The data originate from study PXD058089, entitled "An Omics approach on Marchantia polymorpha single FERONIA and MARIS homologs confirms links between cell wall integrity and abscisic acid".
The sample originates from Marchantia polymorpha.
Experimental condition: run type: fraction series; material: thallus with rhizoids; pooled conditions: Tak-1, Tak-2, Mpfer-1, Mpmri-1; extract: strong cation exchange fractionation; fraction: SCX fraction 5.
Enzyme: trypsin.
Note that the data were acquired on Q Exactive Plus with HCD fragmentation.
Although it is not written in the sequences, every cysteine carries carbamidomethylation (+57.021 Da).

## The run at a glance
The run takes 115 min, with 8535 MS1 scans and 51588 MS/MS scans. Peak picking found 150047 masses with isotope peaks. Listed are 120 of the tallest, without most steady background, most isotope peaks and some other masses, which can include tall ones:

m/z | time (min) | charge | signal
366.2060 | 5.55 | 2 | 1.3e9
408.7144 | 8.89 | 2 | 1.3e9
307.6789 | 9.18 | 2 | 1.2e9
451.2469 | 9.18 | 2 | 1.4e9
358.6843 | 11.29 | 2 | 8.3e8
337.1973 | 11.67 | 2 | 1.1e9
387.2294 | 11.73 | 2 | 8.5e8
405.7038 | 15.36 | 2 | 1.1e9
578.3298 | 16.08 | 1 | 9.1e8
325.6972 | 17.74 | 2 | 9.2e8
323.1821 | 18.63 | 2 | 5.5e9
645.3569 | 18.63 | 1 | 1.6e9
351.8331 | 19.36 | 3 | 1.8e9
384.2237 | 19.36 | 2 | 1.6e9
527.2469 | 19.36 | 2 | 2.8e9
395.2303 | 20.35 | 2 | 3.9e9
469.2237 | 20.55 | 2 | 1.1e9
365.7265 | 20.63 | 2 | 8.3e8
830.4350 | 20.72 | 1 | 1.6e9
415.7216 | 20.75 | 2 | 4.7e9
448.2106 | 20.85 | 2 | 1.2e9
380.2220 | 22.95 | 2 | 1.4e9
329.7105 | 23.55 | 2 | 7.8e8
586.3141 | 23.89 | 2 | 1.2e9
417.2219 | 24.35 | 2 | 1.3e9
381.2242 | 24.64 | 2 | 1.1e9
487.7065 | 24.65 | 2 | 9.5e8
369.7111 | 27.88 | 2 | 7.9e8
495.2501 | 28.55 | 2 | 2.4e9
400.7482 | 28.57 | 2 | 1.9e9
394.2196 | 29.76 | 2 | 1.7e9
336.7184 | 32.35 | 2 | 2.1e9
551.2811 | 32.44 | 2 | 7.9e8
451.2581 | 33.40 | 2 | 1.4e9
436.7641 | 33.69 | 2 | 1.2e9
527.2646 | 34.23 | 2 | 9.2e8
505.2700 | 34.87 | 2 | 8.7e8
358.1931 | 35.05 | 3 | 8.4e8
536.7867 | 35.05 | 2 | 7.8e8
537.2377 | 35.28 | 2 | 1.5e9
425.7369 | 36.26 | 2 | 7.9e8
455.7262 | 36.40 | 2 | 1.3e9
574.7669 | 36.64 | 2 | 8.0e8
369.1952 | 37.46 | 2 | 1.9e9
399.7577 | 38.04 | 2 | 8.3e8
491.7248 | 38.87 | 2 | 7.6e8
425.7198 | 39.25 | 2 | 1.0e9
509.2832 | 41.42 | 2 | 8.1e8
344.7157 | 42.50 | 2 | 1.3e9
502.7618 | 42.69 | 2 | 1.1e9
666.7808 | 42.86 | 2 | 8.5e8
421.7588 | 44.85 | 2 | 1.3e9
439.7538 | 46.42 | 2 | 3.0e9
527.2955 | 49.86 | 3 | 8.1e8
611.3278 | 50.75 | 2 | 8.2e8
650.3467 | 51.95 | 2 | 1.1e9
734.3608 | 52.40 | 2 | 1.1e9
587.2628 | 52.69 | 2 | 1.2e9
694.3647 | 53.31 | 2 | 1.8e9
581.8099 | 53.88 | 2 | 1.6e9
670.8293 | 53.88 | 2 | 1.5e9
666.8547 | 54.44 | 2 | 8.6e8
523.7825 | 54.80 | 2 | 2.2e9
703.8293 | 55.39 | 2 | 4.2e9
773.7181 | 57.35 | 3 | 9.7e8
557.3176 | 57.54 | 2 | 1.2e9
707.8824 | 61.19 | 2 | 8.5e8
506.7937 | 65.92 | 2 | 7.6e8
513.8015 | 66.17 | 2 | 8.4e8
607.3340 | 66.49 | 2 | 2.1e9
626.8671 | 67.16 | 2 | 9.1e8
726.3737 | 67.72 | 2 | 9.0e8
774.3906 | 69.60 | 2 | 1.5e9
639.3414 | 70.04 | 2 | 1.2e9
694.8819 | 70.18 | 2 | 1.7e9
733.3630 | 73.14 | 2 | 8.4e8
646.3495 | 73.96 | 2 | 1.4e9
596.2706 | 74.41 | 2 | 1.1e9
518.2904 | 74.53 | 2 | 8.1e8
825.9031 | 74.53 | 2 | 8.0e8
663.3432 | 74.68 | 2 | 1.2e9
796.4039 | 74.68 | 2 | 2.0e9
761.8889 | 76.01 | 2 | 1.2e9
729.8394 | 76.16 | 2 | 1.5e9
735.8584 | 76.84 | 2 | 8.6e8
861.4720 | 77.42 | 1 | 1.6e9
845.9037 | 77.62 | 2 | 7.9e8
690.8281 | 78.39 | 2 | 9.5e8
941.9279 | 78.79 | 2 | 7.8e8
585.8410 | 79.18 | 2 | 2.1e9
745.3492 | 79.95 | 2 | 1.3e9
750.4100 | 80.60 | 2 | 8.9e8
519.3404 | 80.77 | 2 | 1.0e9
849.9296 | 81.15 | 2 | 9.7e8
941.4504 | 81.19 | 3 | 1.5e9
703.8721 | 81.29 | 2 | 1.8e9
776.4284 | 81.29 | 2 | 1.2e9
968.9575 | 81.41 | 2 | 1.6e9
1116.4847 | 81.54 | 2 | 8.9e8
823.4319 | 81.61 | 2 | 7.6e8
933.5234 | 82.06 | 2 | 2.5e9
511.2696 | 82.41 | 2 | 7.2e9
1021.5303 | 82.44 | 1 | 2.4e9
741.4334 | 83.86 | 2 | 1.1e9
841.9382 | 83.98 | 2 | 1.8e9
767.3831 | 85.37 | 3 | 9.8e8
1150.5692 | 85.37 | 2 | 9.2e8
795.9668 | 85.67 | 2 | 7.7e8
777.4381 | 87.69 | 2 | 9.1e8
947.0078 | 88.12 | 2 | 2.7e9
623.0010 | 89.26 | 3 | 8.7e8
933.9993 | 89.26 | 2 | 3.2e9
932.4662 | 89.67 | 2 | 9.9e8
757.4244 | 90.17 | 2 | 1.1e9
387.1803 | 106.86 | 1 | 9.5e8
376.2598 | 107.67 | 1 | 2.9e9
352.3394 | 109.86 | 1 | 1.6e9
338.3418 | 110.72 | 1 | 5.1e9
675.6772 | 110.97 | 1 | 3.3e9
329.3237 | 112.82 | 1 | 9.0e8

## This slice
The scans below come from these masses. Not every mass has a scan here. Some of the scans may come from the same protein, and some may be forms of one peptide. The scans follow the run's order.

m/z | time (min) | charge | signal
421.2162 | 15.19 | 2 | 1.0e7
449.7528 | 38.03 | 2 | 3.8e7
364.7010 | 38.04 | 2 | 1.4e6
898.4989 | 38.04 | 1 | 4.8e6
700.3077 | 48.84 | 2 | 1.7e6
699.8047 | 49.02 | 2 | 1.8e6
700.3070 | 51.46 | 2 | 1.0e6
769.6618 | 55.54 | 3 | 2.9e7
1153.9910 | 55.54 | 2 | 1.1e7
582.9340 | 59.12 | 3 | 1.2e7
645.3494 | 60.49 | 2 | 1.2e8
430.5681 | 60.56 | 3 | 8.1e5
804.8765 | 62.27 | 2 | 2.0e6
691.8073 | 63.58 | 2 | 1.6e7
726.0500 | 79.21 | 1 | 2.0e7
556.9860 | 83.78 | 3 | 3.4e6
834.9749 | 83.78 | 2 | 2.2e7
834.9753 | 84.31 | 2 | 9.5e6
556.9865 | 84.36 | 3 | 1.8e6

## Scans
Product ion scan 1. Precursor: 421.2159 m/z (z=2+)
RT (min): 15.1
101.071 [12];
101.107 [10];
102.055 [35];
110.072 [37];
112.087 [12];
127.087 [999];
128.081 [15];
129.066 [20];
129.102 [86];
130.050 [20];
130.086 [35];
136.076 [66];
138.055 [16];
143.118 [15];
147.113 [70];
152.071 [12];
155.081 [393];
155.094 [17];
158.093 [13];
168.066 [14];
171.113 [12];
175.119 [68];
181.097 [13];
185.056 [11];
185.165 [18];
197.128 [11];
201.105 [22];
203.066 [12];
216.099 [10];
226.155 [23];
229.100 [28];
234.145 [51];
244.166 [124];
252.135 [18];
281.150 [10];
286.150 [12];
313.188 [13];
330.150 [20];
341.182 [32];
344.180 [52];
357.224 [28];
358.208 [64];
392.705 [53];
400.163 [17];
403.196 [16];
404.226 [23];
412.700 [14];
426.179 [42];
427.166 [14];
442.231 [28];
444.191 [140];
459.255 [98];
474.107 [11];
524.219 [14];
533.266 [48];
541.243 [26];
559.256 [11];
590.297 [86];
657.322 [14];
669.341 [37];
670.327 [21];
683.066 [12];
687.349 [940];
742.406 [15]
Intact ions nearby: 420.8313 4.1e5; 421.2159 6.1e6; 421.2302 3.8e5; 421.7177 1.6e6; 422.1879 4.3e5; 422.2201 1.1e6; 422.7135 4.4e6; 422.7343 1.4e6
Best hit: GPPMTNPK
Reliability: 0.99
Source protein: Uncharacterized protein (AXG93_1420s1060, A0A176VXY1)
Peak annotations:
127.087	a2
687.349	y6
155.081	b2
444.191	int(PMTN)
244.166	y2
459.255	y4
129.102	y1-18
590.297	y5
147.113	y1
358.208	y3
392.705	y7^2
344.180	y6^2
669.341	y6-18
130.086	y1-17
341.182	y3-17
229.100	int(PM)
442.231	y4-17
541.243	int(PPMTN)
226.155	y2-18
201.105	int(PM-28)
670.327	y6-17
330.150	int(PMT)
252.135	b3
412.700	parent-17^2
101.107	immonium K
216.099	int(TN)

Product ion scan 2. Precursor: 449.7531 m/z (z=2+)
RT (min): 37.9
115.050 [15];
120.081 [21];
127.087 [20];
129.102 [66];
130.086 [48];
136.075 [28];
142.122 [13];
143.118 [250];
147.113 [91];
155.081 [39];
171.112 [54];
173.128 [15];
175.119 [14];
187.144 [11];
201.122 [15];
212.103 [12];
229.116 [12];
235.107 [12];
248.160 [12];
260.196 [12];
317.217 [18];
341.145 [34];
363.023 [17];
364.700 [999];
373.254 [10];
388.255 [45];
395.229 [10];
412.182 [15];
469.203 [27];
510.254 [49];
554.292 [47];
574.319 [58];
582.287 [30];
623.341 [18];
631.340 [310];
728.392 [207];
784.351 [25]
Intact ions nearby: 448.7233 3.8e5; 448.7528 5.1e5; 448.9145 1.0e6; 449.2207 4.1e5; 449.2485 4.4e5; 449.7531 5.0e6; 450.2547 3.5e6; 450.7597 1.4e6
Best hit: GLPGGEAGLK
Reliability: 0.98
Source protein: Uncharacterized protein (AXG93_1420s1060, A0A176VXY1)
Peak annotations:
364.700	y8^2
631.340	y7
143.118	a2
728.392	y8
147.113	y1
129.102	y1-18
574.319	y6
171.112	b2
130.086	y1-17
554.292	a7
388.255	y4
155.081	int(PG)
341.145	int(PGGE)
582.287	b7
469.203	int(PGGEAG)
127.087	int(PG-28)
317.217	y3
412.182	int(PGGEA)
115.050	int(GG)
212.103	int(PGG)
260.196	y2

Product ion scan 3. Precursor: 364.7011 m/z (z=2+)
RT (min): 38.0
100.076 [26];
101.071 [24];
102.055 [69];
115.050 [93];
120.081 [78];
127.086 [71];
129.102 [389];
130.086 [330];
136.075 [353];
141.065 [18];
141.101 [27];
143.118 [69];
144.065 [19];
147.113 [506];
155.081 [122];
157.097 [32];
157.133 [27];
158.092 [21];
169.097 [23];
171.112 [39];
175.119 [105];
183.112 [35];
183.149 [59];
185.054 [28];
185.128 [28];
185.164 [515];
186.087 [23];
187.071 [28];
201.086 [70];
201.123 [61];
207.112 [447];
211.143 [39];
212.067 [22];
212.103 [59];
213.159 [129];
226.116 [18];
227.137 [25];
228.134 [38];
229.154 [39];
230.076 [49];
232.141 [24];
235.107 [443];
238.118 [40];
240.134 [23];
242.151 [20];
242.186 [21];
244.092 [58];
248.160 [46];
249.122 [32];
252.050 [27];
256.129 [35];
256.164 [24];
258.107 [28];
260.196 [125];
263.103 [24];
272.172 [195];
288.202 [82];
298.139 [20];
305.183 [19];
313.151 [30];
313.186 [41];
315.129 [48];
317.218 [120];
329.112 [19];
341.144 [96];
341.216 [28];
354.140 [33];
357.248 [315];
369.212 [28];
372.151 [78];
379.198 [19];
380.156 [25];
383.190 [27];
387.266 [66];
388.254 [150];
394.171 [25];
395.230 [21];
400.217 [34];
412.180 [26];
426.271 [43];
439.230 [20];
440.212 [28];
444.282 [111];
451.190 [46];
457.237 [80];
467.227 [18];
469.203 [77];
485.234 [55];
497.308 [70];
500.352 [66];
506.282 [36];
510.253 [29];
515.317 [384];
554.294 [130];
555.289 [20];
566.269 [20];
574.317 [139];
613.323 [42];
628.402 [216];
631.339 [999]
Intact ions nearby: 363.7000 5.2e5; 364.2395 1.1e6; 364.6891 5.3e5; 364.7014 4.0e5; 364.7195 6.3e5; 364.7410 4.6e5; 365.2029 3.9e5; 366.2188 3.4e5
Compared with scan 2, this peptide measures about 170.10 Da lighter. The two peak together, so the shorter may have broken off the longer in the ion source. Shared peaks include scan 2's y1, y2, y3, y4, y6 and y7. Shifted by that mass: that scan's b7 to 412.180 (b5 here).
Best hit: PGGEAGLK
Reliability: 0.99
Source protein: Uncharacterized protein (AXG93_1420s1060, A0A176VXY1)
Peak annotations:
631.339	y7
147.113	y1
129.102	y1-18
130.086	y1-17
388.254	y4
574.317	y6
260.196	y2
155.081	b2
317.218	y3
341.144	b4
469.203	b6
127.086	a2
102.055	immonium E
212.103	b3
244.092	int(GGE)
315.129	int(GGEA)
451.190	b6-18
613.323	y7-18
313.151	a4
258.107	int(GEA)
412.180	b5
394.171	b5-18
242.186	y2-18
242.151	int(AGL)

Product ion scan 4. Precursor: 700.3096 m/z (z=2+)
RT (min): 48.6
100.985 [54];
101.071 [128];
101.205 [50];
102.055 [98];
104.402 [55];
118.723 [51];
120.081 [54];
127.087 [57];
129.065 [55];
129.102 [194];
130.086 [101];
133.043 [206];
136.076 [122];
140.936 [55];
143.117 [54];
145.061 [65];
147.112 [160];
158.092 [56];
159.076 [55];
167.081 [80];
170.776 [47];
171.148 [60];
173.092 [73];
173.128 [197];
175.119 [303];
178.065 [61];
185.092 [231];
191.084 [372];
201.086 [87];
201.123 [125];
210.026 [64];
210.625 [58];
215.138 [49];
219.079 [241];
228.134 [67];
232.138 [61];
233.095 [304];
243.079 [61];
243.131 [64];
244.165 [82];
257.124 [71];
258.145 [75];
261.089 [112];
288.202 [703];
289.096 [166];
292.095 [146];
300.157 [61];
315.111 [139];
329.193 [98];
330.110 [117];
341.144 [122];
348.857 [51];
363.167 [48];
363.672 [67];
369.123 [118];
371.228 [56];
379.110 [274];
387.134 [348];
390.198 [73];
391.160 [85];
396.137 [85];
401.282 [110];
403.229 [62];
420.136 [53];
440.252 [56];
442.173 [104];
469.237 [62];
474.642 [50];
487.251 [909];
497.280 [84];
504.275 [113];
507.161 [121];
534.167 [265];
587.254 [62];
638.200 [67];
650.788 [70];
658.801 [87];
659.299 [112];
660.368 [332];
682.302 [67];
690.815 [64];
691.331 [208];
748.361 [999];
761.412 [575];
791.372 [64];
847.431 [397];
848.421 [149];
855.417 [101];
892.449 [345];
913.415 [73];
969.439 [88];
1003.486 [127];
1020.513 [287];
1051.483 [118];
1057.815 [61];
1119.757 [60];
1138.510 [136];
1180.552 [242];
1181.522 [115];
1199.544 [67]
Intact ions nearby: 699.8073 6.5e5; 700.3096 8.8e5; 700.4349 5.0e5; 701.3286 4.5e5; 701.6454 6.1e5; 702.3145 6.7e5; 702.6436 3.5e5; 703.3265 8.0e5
Best hit: EMSGM(ox)VGGFPGGEK with an M+1 precursor
Reliability: 0.99
Source protein: Uncharacterized protein (AXG93_1420s1060, A0A176VXY1)
Peak annotations:
748.361	y8
487.251	y5
847.431	y9
387.134	b4-18
233.095	a2
534.167	b5-18
691.331	y7
129.102	y1-18
147.112	y1
292.095	int(SGM(ox))
1138.510	y12
341.144	int(PGGE)
1051.483	y11
330.110	b3-18
261.089	b2
130.086	y1-17
102.055	a1
391.160	int(SGM(ox)V)
258.145	y2-18
390.198	y4
469.237	y5-18
243.079	b2-18
120.081	immonium F

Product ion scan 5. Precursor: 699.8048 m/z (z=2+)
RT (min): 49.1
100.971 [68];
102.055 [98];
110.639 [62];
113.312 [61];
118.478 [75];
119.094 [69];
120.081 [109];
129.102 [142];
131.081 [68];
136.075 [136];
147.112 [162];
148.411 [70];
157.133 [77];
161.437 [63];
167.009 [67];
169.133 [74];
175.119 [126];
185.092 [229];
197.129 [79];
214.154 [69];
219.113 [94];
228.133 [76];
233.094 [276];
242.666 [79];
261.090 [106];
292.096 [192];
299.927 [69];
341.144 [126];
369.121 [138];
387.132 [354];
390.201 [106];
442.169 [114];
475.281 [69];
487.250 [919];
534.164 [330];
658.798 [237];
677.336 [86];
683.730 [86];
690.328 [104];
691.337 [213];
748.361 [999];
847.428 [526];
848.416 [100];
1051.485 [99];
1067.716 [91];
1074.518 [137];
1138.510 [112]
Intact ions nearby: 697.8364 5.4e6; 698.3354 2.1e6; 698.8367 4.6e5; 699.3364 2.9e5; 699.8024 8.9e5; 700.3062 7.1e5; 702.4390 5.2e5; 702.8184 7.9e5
Best hit: EMSGM(ox)VGGFPGGEK
Reliability: 0.99
Source protein: Uncharacterized protein (AXG93_1420s1060, A0A176VXY1)
Peak annotations:
748.361	y8
487.250	y5
847.428	y9
387.132	b4-18
534.164	b5-18
233.094	a2
691.337	y7
292.096	int(SGM(ox))
147.112	y1
129.102	y1-18
1074.518	y12-64
341.144	int(PGGE)
1138.510	y12
120.081	immonium F
261.090	b2
390.201	y4
1051.485	y11
102.055	a1

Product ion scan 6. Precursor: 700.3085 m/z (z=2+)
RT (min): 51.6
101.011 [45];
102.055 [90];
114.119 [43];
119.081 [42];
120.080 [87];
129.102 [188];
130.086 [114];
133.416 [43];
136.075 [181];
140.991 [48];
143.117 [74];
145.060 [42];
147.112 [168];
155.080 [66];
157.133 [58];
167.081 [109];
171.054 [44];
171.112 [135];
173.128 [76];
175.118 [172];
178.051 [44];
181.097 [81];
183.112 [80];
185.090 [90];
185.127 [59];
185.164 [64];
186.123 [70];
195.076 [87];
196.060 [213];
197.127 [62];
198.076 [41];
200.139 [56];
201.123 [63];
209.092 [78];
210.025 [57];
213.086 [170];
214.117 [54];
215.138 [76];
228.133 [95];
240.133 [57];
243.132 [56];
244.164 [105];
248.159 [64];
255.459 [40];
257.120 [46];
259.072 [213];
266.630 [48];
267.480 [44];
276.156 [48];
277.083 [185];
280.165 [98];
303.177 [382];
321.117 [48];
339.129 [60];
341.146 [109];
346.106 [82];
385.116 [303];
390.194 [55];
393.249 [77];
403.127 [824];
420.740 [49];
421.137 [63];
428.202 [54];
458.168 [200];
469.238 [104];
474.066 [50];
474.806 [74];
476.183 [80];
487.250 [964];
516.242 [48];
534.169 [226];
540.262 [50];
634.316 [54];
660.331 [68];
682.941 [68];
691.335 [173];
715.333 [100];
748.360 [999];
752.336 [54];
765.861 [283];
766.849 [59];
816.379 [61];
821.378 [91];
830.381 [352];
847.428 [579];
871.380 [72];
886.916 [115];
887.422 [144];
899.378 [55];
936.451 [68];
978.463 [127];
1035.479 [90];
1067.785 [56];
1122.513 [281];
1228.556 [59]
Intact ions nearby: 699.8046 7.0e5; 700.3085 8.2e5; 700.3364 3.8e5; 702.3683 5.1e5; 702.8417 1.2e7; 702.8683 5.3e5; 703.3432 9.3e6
Best hit: EM(ox)SGMVGGFPGGEK with an M+1 precursor
Reliability: 0.99
Source protein: Uncharacterized protein (AXG93_1420s1060, A0A176VXY1)
Peak annotations:
748.360	y8
487.250	y5
403.127	b4-18
847.428	y9
1122.513	y12
534.169	b5-18
259.072	b2-18
129.102	y1-18
277.083	b2
691.335	y7
213.086	b2-64
147.112	y1
978.463	y10
130.086	y1-17
341.146	int(PGGE)
469.238	y5-18
1035.479	y11
102.055	a1
120.080	immonium F
346.106	b3-18
155.080	int(PG)
421.137	b4
390.194	y4
634.316	y6
214.117	int(VGG)
276.156	y2
145.060	int(SG)

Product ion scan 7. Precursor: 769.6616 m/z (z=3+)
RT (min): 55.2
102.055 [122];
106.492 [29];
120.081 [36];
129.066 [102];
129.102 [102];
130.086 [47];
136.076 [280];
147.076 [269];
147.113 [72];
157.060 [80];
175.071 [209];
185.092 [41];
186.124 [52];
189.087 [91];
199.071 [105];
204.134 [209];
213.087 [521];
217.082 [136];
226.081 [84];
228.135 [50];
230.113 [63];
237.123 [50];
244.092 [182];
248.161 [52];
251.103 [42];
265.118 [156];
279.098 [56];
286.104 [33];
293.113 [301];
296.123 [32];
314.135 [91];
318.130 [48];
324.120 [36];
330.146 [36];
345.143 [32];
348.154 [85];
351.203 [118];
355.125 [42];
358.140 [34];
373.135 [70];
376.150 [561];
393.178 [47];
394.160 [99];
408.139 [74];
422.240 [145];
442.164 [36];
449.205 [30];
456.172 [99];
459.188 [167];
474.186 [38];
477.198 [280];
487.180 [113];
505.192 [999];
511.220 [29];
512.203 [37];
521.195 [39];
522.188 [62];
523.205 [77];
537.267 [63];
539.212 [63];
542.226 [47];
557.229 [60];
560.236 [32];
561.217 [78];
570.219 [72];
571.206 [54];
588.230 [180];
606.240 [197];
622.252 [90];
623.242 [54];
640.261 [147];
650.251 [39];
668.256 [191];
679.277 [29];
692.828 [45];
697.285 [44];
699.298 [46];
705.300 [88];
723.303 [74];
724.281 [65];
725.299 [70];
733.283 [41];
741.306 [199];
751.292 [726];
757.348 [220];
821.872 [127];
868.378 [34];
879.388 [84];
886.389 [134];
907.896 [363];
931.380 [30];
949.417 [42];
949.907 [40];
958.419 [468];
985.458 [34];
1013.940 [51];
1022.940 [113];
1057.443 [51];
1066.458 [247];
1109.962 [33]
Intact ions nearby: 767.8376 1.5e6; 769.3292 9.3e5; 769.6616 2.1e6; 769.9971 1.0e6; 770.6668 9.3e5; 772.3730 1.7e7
Best hit: SSSETGDEERDQVEGYDAFGK with an M+1 precursor
Reliability: 0.99
Source protein: Uncharacterized protein (AXG93_1420s1060, A0A176VXY1)
Peak annotations:
958.419	y17^2
907.896	y16^2
136.076	immonium Y
147.076	a2
1066.458	y19^2
757.348	y7
175.071	b2
204.134	y2
244.092	b3-18
588.230	b11-18^2
422.240	y4
886.389	y8
821.872	y14^2
102.055	immonium E
351.203	y3
1022.940	y18^2
129.102	y1-18
879.388	y15^2
157.060	b2-18
147.113	y1
373.135	b4-18
537.267	y5
186.124	y2-18
1057.443	y19-18^2
1013.940	y18-18^2
318.130	int(SET)
130.086	y1-17
692.828	y12^2
949.417	y17-18^2
949.907	y17-17^2
474.186	b5-18
120.081	immonium F
868.378	y8-18
985.458	y9
1109.962	y20^2
449.205	int(VEGY)

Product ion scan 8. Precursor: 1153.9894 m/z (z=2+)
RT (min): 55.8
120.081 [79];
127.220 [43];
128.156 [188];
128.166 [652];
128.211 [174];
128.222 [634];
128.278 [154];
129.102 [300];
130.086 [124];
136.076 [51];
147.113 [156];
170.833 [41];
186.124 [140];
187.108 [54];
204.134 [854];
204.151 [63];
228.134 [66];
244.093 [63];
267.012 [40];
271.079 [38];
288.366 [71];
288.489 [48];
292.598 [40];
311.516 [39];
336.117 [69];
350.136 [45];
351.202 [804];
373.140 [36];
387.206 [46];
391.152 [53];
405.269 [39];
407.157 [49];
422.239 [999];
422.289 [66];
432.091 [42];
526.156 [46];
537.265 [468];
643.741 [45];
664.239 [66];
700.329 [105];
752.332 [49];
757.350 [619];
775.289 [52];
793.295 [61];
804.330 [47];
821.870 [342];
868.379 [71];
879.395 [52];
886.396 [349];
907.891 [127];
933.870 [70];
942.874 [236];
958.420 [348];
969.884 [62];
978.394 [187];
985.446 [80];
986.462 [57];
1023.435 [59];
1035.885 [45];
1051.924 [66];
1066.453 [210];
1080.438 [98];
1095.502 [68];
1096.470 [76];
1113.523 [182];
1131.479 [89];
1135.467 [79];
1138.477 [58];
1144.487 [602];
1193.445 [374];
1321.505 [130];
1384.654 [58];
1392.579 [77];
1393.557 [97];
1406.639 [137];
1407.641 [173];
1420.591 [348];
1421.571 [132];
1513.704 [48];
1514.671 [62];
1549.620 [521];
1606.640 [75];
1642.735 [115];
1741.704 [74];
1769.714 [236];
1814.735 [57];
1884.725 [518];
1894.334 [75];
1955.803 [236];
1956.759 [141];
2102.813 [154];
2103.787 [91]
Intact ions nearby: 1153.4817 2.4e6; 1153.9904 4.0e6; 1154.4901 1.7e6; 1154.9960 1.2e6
Best hit: SSSETGDEERDQVEGYDAFGK with an M+1 precursor
Reliability: 0.99
Source protein: Uncharacterized protein (AXG93_1420s1060, A0A176VXY1)
Peak annotations:
422.239	y4
204.134	y2
351.202	y3
757.350	y7
1144.487	parent-18^2
1549.620	b14
1884.725	b17
537.265	y5
1193.445	b11
886.396	y8
1420.591	b13
958.420	y17^2
821.870	y14^2
129.102	y1-18
1769.714	b16
1955.803	b18
942.874	b17^2
1066.453	y19^2
978.394	b18^2
1113.523	y10
147.113	y1
2102.813	b19
186.124	y2-18
1321.505	b12
907.891	y16^2
130.086	y1-17
1642.735	y14
700.329	y6
1080.438	b20^2
985.446	y9
120.081	immonium F
1392.579	a13
1606.640	b15
1741.704	a16
868.379	y8-18
933.870	b17-18^2
336.117	int(GYD)
1095.502	y10-18
228.134	int(QV)
1051.924	b19^2
664.239	b7
244.093	b3-18
969.884	b18-17^2
793.295	b8
1384.654	y12
187.108	y2-17
391.152	b4
879.395	y15^2
775.289	b8-18
136.076	immonium Y
407.157	int(GYDA)
1513.704	y13
350.136	int(EGY)
373.140	b4-18

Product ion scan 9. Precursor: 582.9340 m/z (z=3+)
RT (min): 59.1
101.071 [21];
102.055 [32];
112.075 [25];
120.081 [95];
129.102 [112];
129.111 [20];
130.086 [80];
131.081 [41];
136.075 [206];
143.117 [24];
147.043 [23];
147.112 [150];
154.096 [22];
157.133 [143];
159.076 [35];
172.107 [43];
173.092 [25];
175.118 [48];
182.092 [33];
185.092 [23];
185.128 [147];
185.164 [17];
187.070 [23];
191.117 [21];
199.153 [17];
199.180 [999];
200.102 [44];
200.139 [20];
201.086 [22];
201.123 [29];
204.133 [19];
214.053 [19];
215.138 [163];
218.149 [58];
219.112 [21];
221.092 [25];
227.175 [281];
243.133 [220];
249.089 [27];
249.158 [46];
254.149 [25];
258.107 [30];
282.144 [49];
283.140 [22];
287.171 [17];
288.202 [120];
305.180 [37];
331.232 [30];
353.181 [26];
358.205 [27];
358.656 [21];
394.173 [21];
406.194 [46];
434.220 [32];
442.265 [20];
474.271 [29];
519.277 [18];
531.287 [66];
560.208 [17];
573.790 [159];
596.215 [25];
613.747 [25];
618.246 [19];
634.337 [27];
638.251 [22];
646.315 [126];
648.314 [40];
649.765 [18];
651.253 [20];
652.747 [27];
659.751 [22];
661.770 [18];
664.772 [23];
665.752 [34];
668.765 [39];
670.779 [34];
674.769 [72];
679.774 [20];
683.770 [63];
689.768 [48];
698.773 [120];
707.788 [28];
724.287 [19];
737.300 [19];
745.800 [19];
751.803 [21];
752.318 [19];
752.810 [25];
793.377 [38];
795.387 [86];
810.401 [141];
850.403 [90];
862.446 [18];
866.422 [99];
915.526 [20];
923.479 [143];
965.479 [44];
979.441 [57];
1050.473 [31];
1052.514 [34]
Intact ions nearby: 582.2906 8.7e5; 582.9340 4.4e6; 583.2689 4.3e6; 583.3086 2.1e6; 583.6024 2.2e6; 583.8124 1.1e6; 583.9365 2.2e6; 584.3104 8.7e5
Best hit: unknown

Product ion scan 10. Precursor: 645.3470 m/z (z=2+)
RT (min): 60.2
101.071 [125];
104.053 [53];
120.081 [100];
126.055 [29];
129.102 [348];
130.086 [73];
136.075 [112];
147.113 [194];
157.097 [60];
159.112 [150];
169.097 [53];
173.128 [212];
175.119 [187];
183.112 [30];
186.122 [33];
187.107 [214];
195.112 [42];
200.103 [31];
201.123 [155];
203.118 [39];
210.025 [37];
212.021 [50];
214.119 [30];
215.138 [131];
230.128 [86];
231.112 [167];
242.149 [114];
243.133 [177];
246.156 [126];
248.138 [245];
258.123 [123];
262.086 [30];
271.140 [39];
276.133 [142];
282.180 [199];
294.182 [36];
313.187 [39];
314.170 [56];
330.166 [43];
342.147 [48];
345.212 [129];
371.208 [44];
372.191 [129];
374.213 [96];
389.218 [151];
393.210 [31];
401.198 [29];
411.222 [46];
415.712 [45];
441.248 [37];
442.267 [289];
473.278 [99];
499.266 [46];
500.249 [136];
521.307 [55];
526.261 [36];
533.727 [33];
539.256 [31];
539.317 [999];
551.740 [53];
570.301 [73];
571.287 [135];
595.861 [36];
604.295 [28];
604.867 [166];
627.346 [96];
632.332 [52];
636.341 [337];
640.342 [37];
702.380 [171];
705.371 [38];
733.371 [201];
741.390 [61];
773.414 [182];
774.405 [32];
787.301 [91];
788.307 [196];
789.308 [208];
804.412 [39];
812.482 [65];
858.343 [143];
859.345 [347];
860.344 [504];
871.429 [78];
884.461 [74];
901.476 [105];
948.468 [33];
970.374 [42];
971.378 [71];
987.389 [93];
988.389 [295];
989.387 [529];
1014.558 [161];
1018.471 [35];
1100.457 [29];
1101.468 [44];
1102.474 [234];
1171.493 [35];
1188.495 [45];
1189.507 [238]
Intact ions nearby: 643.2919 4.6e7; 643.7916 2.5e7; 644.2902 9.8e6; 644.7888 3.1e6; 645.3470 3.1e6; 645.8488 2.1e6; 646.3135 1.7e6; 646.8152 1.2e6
Best hit: QFLQAYPPPTK
Reliability: 0.99
Source protein: Uncharacterized protein (AXG93_1420s1060, A0A176VXY1)
Peak annotations:
539.317	y5
129.102	y1-18
636.341	parent-18^2
442.267	y4
248.138	a2
733.371	b6-18
147.113	y1
773.414	y7
702.380	y6
1014.558	y9
389.218	b3
276.133	b2
500.249	b4-17
571.287	b5-17
345.212	y3
372.191	b3-17
101.071	a1
258.123	b2-18
136.075	immonium Y
901.476	y8
120.081	immonium F
130.086	y1-17
570.301	b5-18
521.307	y5-18
499.266	b4-18
371.208	b3-18
313.187	int(LQA)
393.210	int(PPPT)

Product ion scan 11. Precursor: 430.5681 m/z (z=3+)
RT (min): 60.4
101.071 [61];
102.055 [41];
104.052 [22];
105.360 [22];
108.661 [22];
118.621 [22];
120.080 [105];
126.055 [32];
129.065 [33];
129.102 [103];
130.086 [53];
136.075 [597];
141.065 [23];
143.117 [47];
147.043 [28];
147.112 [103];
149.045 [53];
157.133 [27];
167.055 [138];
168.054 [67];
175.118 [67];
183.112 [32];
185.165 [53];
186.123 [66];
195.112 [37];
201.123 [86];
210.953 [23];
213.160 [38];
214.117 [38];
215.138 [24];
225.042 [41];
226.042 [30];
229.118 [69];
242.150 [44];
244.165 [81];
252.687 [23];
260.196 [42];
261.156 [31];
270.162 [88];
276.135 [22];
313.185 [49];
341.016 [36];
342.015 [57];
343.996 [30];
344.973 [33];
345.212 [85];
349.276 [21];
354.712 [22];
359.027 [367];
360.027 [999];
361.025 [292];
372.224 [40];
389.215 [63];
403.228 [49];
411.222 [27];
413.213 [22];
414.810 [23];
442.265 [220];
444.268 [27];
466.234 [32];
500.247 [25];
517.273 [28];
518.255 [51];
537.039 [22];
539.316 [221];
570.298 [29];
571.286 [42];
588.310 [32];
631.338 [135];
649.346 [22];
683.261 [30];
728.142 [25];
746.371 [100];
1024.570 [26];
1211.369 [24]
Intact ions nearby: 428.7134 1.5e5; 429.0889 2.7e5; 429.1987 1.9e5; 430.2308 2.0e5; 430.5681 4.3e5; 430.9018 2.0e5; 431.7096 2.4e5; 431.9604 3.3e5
Same neutral mass as scan 10, in a different charge state and at about the same time. Shared peaks include scan 10's b2, b3, y1, y3, y4 and y5.
Best hit: QFLQAYPPPTK
Reliability: 0.99
Source protein: Uncharacterized protein (AXG93_1420s1060, A0A176VXY1)
Peak annotations:
136.075	immonium Y
539.316	y5
442.265	y4
120.080	immonium F
147.112	y1
129.102	y1-18
270.162	y5^2
345.212	y3
389.215	b3
101.071	a1
130.086	y1-17
313.185	int(LQA)
571.286	b5-17
588.310	b5
261.156	y5-18^2
570.298	b5-18
517.273	b4
500.247	b4-17
276.135	b2

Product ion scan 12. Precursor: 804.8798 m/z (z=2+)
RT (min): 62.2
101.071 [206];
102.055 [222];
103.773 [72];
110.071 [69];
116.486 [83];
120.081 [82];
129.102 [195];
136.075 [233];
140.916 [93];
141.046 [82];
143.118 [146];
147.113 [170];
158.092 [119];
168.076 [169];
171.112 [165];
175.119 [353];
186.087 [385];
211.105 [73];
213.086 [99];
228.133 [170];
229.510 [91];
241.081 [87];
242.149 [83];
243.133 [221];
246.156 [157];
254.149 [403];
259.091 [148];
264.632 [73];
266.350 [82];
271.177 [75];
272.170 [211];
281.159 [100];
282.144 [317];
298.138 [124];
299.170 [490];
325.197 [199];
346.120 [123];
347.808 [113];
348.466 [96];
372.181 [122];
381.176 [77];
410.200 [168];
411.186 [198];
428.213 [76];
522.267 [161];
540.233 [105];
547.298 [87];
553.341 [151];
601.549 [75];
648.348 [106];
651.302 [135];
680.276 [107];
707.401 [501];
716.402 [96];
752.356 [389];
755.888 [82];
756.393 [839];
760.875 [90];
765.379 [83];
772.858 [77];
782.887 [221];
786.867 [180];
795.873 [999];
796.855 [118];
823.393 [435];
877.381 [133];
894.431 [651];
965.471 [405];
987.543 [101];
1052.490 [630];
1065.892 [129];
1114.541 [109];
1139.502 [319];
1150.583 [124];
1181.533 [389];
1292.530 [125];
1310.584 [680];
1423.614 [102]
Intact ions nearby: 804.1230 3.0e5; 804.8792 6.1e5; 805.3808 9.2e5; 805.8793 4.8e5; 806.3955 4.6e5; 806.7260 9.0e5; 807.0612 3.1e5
Best hit: QGIEESAAATEFEAR
Reliability: 0.99
Source protein: SAP domain-containing protein (AXG93_1487s1340, A0A176WN62)
Peak annotations:
795.873	parent-18^2
1310.584	y12
894.431	y8
1052.490	y10
299.170	b3
823.393	y7
965.471	y9
1181.533	y11
752.356	y6
186.087	b2
175.119	y1
282.144	b3-17
102.055	immonium E
243.133	int(IE)
101.071	a1
411.186	b4-17
168.076	b2-18
410.200	b4-18
171.112	int(GI)
522.267	y4
246.156	y2
259.091	int(EE)
143.118	int(GI-28)
651.302	y5
158.092	a2
540.233	b5-17
281.159	b3-18
241.081	int(EE-18)
120.081	immonium F
428.213	b4
271.177	a3

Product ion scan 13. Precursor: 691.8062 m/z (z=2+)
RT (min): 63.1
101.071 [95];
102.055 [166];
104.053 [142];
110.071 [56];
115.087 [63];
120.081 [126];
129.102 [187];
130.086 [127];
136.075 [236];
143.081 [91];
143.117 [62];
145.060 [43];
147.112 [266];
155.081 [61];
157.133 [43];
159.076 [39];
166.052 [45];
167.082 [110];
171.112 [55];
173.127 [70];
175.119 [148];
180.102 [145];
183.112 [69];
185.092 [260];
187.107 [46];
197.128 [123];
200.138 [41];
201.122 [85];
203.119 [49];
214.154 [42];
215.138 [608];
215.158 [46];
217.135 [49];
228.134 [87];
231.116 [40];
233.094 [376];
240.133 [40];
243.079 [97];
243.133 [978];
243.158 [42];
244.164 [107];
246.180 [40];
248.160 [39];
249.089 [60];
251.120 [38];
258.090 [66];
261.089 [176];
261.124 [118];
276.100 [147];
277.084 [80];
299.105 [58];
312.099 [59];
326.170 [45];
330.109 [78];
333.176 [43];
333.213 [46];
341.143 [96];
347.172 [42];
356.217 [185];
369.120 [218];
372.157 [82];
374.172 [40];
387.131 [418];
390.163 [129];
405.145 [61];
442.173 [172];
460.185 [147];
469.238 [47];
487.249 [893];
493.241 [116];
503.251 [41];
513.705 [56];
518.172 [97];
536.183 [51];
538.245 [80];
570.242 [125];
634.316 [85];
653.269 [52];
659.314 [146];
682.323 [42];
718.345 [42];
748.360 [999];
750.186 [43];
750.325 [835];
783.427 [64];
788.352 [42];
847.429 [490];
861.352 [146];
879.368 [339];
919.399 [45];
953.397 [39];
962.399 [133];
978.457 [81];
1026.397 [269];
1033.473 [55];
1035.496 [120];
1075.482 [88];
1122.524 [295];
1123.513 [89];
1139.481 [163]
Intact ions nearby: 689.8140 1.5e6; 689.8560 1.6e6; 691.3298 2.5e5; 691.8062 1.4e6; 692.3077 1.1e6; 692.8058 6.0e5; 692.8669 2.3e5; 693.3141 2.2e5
Against scan 5, the neutral mass is about 16.00 Da lighter. Shared peaks include scan 5's b2, y1, y5, y8 and y9. Shifted by that mass: that scan's y11 to 1035.496, y12 to 1122.524.
Best hit: EMSGMVGGFPGGEK
Reliability: 0.99
Source protein: Uncharacterized protein (AXG93_1420s1060, A0A176VXY1)
Peak annotations:
748.360	y8
487.249	y5
847.429	y9
387.131	b4-18
233.094	a2
1122.524	y12
147.112	y1
129.102	y1-18
261.089	b2
102.055	a1
276.100	int(MSG)
104.053	immonium M
130.086	y1-17
120.081	immonium F
1035.496	y11
518.172	b5-18
243.079	b2-18
341.143	int(PGGE)
634.316	y6
330.109	b3-18
258.090	int(MSG-18)
405.145	b4
536.183	b5
469.238	y5-18
333.176	y3

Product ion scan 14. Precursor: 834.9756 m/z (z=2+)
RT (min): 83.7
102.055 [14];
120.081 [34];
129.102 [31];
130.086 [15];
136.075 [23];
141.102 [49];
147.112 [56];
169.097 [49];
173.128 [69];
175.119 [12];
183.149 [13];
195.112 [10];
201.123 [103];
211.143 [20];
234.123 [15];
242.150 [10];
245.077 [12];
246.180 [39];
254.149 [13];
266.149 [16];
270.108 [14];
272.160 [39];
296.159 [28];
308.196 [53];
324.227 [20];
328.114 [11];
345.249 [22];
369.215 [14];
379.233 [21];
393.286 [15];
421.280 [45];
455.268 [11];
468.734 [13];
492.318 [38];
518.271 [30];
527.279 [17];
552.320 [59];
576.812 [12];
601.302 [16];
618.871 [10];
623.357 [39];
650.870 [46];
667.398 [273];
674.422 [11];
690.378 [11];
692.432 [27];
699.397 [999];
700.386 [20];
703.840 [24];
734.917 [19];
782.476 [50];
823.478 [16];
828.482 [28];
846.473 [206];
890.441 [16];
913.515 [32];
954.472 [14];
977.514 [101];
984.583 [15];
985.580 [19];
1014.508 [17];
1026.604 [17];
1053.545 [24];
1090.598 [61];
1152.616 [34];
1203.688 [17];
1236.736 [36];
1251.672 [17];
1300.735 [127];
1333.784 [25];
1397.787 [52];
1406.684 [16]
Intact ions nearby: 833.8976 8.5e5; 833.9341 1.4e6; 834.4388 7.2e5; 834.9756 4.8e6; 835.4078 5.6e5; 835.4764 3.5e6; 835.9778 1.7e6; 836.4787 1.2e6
Best hit: TVAPPLLMPGM(ox)TVVVK
Reliability: 0.99
Source protein: Uncharacterized protein (AXG93_1420s1060, A0A176VXY1)
Peak annotations:
699.397	y13^2
667.398	y13-64^2
846.473	y8
1300.735	y12
201.123	b2
977.514	y9
173.128	a2
1090.598	y10
552.320	int(PPLLM)
147.112	y1
308.196	int(PPL)
1397.787	y13
782.476	y8-64
169.097	int(AP)
141.102	int(AP-28)
650.870	y12^2
421.280	int(PPLL)
272.160	b3
246.180	y2
1236.736	y12-64
913.515	y9-64
129.102	y1-18
692.432	b7
1333.784	y13-64
345.249	y3
379.233	int(APPL)
324.227	int(PLL)
211.143	int(PL)
734.917	y14^2
1203.688	y11
1026.604	y10-64
601.302	int(PGM(ox)TVV)
823.478	b8
266.149	int(APP)
130.086	y1-17
369.215	b4
183.149	int(PL-28)
254.149	b3-18
674.422	b7-18
455.268	int(PLLM)
195.112	int(PP)
618.871	y12-64^2

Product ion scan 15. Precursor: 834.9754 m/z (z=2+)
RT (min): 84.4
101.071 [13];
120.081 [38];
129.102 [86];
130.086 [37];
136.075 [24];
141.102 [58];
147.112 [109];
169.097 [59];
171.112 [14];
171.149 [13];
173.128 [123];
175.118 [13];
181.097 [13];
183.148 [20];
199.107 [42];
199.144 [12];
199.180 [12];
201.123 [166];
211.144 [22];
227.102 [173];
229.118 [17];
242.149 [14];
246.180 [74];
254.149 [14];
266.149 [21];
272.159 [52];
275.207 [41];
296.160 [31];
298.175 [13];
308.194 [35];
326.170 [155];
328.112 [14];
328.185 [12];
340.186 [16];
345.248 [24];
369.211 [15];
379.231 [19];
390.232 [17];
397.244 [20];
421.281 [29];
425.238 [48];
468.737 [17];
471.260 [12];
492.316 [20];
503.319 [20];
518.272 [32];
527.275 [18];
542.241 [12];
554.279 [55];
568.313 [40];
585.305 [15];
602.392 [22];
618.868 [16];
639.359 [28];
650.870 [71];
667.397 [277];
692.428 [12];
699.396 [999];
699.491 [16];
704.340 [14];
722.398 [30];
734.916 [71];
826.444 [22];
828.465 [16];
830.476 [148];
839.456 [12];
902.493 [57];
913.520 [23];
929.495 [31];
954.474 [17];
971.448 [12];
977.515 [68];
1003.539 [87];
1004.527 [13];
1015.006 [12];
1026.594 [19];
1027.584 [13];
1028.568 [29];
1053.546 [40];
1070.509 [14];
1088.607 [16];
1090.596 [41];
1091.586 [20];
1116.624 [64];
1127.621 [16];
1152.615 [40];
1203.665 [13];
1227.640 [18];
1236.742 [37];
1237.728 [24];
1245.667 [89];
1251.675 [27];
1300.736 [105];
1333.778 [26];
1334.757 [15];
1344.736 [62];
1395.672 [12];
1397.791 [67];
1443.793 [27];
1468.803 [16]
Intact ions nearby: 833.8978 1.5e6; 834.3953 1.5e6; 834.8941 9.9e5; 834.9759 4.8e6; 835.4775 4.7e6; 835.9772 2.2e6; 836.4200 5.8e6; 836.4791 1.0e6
The same precursor as scan 14. A modification may sit on another residue here, which would move the fragments between the two sites. Recurring here: scan 14's y3, y9, y10, y12, y12^2, y13, y13^2 and y14^2.
Best hit: TVAPPLLM(ox)PGMTVVVK
Reliability: 0.98
Source protein: Uncharacterized protein (AXG93_1420s1060, A0A176VXY1)
Peak annotations:
699.396	y13^2
667.397	y13-64^2
201.123	b2
830.476	y8
173.128	a2
147.112	y1
1300.736	y12
129.102	y1-18
246.180	y2
650.870	y12^2
734.916	y14^2
977.515	y9
1397.791	y13
169.097	int(AP)
141.102	int(AP-28)
272.159	b3
1090.596	y10
568.313	int(PPLLM(ox))
130.086	y1-17
1236.742	y12-64
308.194	int(PPL)
421.281	int(PPLL)
1333.778	y13-64
345.248	y3
913.520	y9-64
211.144	int(PL)
266.149	int(APP)
183.148	int(PL-28)
379.231	int(APPL)
1026.594	y10-64
618.868	y12-64^2
369.211	b4
585.305	int(PGMTVV)
254.149	b3-18
171.112	int(VA)
171.149	int(VV-28)
199.144	int(VV)
692.428	b7
471.260	int(PLLM(ox))

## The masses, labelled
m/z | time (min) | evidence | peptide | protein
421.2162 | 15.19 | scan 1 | GPPMTNPK | Uncharacterized protein (A0A176VXY1)
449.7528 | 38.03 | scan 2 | GLPGGEAGLK | Uncharacterized protein (A0A176VXY1)
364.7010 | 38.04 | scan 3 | PGGEAGLK | Uncharacterized protein (A0A176VXY1)
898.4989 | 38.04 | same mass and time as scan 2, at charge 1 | GLPGGEAGLK | Uncharacterized protein (A0A176VXY1)
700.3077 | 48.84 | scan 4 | EMSGM(ox)VGGFPGGEK with an M+1 precursor | Uncharacterized protein (A0A176VXY1)
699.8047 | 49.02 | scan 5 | EMSGM(ox)VGGFPGGEK | Uncharacterized protein (A0A176VXY1)
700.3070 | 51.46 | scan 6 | EM(ox)SGMVGGFPGGEK with an M+1 precursor | Uncharacterized protein (A0A176VXY1)
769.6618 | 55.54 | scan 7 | SSSETGDEERDQVEGYDAFGK with an M+1 precursor | Uncharacterized protein (A0A176VXY1)
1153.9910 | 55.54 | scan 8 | SSSETGDEERDQVEGYDAFGK with an M+1 precursor | Uncharacterized protein (A0A176VXY1)
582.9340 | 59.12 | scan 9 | unlabelled | -
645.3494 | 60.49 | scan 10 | QFLQAYPPPTK | Uncharacterized protein (A0A176VXY1)
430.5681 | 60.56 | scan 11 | QFLQAYPPPTK | Uncharacterized protein (A0A176VXY1)
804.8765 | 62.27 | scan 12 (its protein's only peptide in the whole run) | QGIEESAAATEFEAR | SAP domain-containing protein (A0A176WN62) (rests on one peptide)
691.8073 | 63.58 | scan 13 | EMSGMVGGFPGGEK | Uncharacterized protein (A0A176VXY1)
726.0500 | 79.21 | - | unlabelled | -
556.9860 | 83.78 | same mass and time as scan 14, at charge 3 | TVAPPLLMPGM(ox)TVVVK | Uncharacterized protein (A0A176VXY1)
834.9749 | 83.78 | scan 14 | TVAPPLLMPGM(ox)TVVVK | Uncharacterized protein (A0A176VXY1)
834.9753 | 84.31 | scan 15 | TVAPPLLM(ox)PGMTVVVK | Uncharacterized protein (A0A176VXY1)
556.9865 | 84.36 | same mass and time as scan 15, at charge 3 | TVAPPLLM(ox)PGMTVVVK | Uncharacterized protein (A0A176VXY1)

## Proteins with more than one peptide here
- Scans 1, 2, 3, 4, 5, 6, 7, 8, 10, 11, 13, 14 and 15: 7 peptides of Uncharacterized protein (AXG93_1420s1060, A0A176VXY1). These scans cover residues 75-84, 103-137, 141-151, 172-187 and 234-241 of its 253 residues.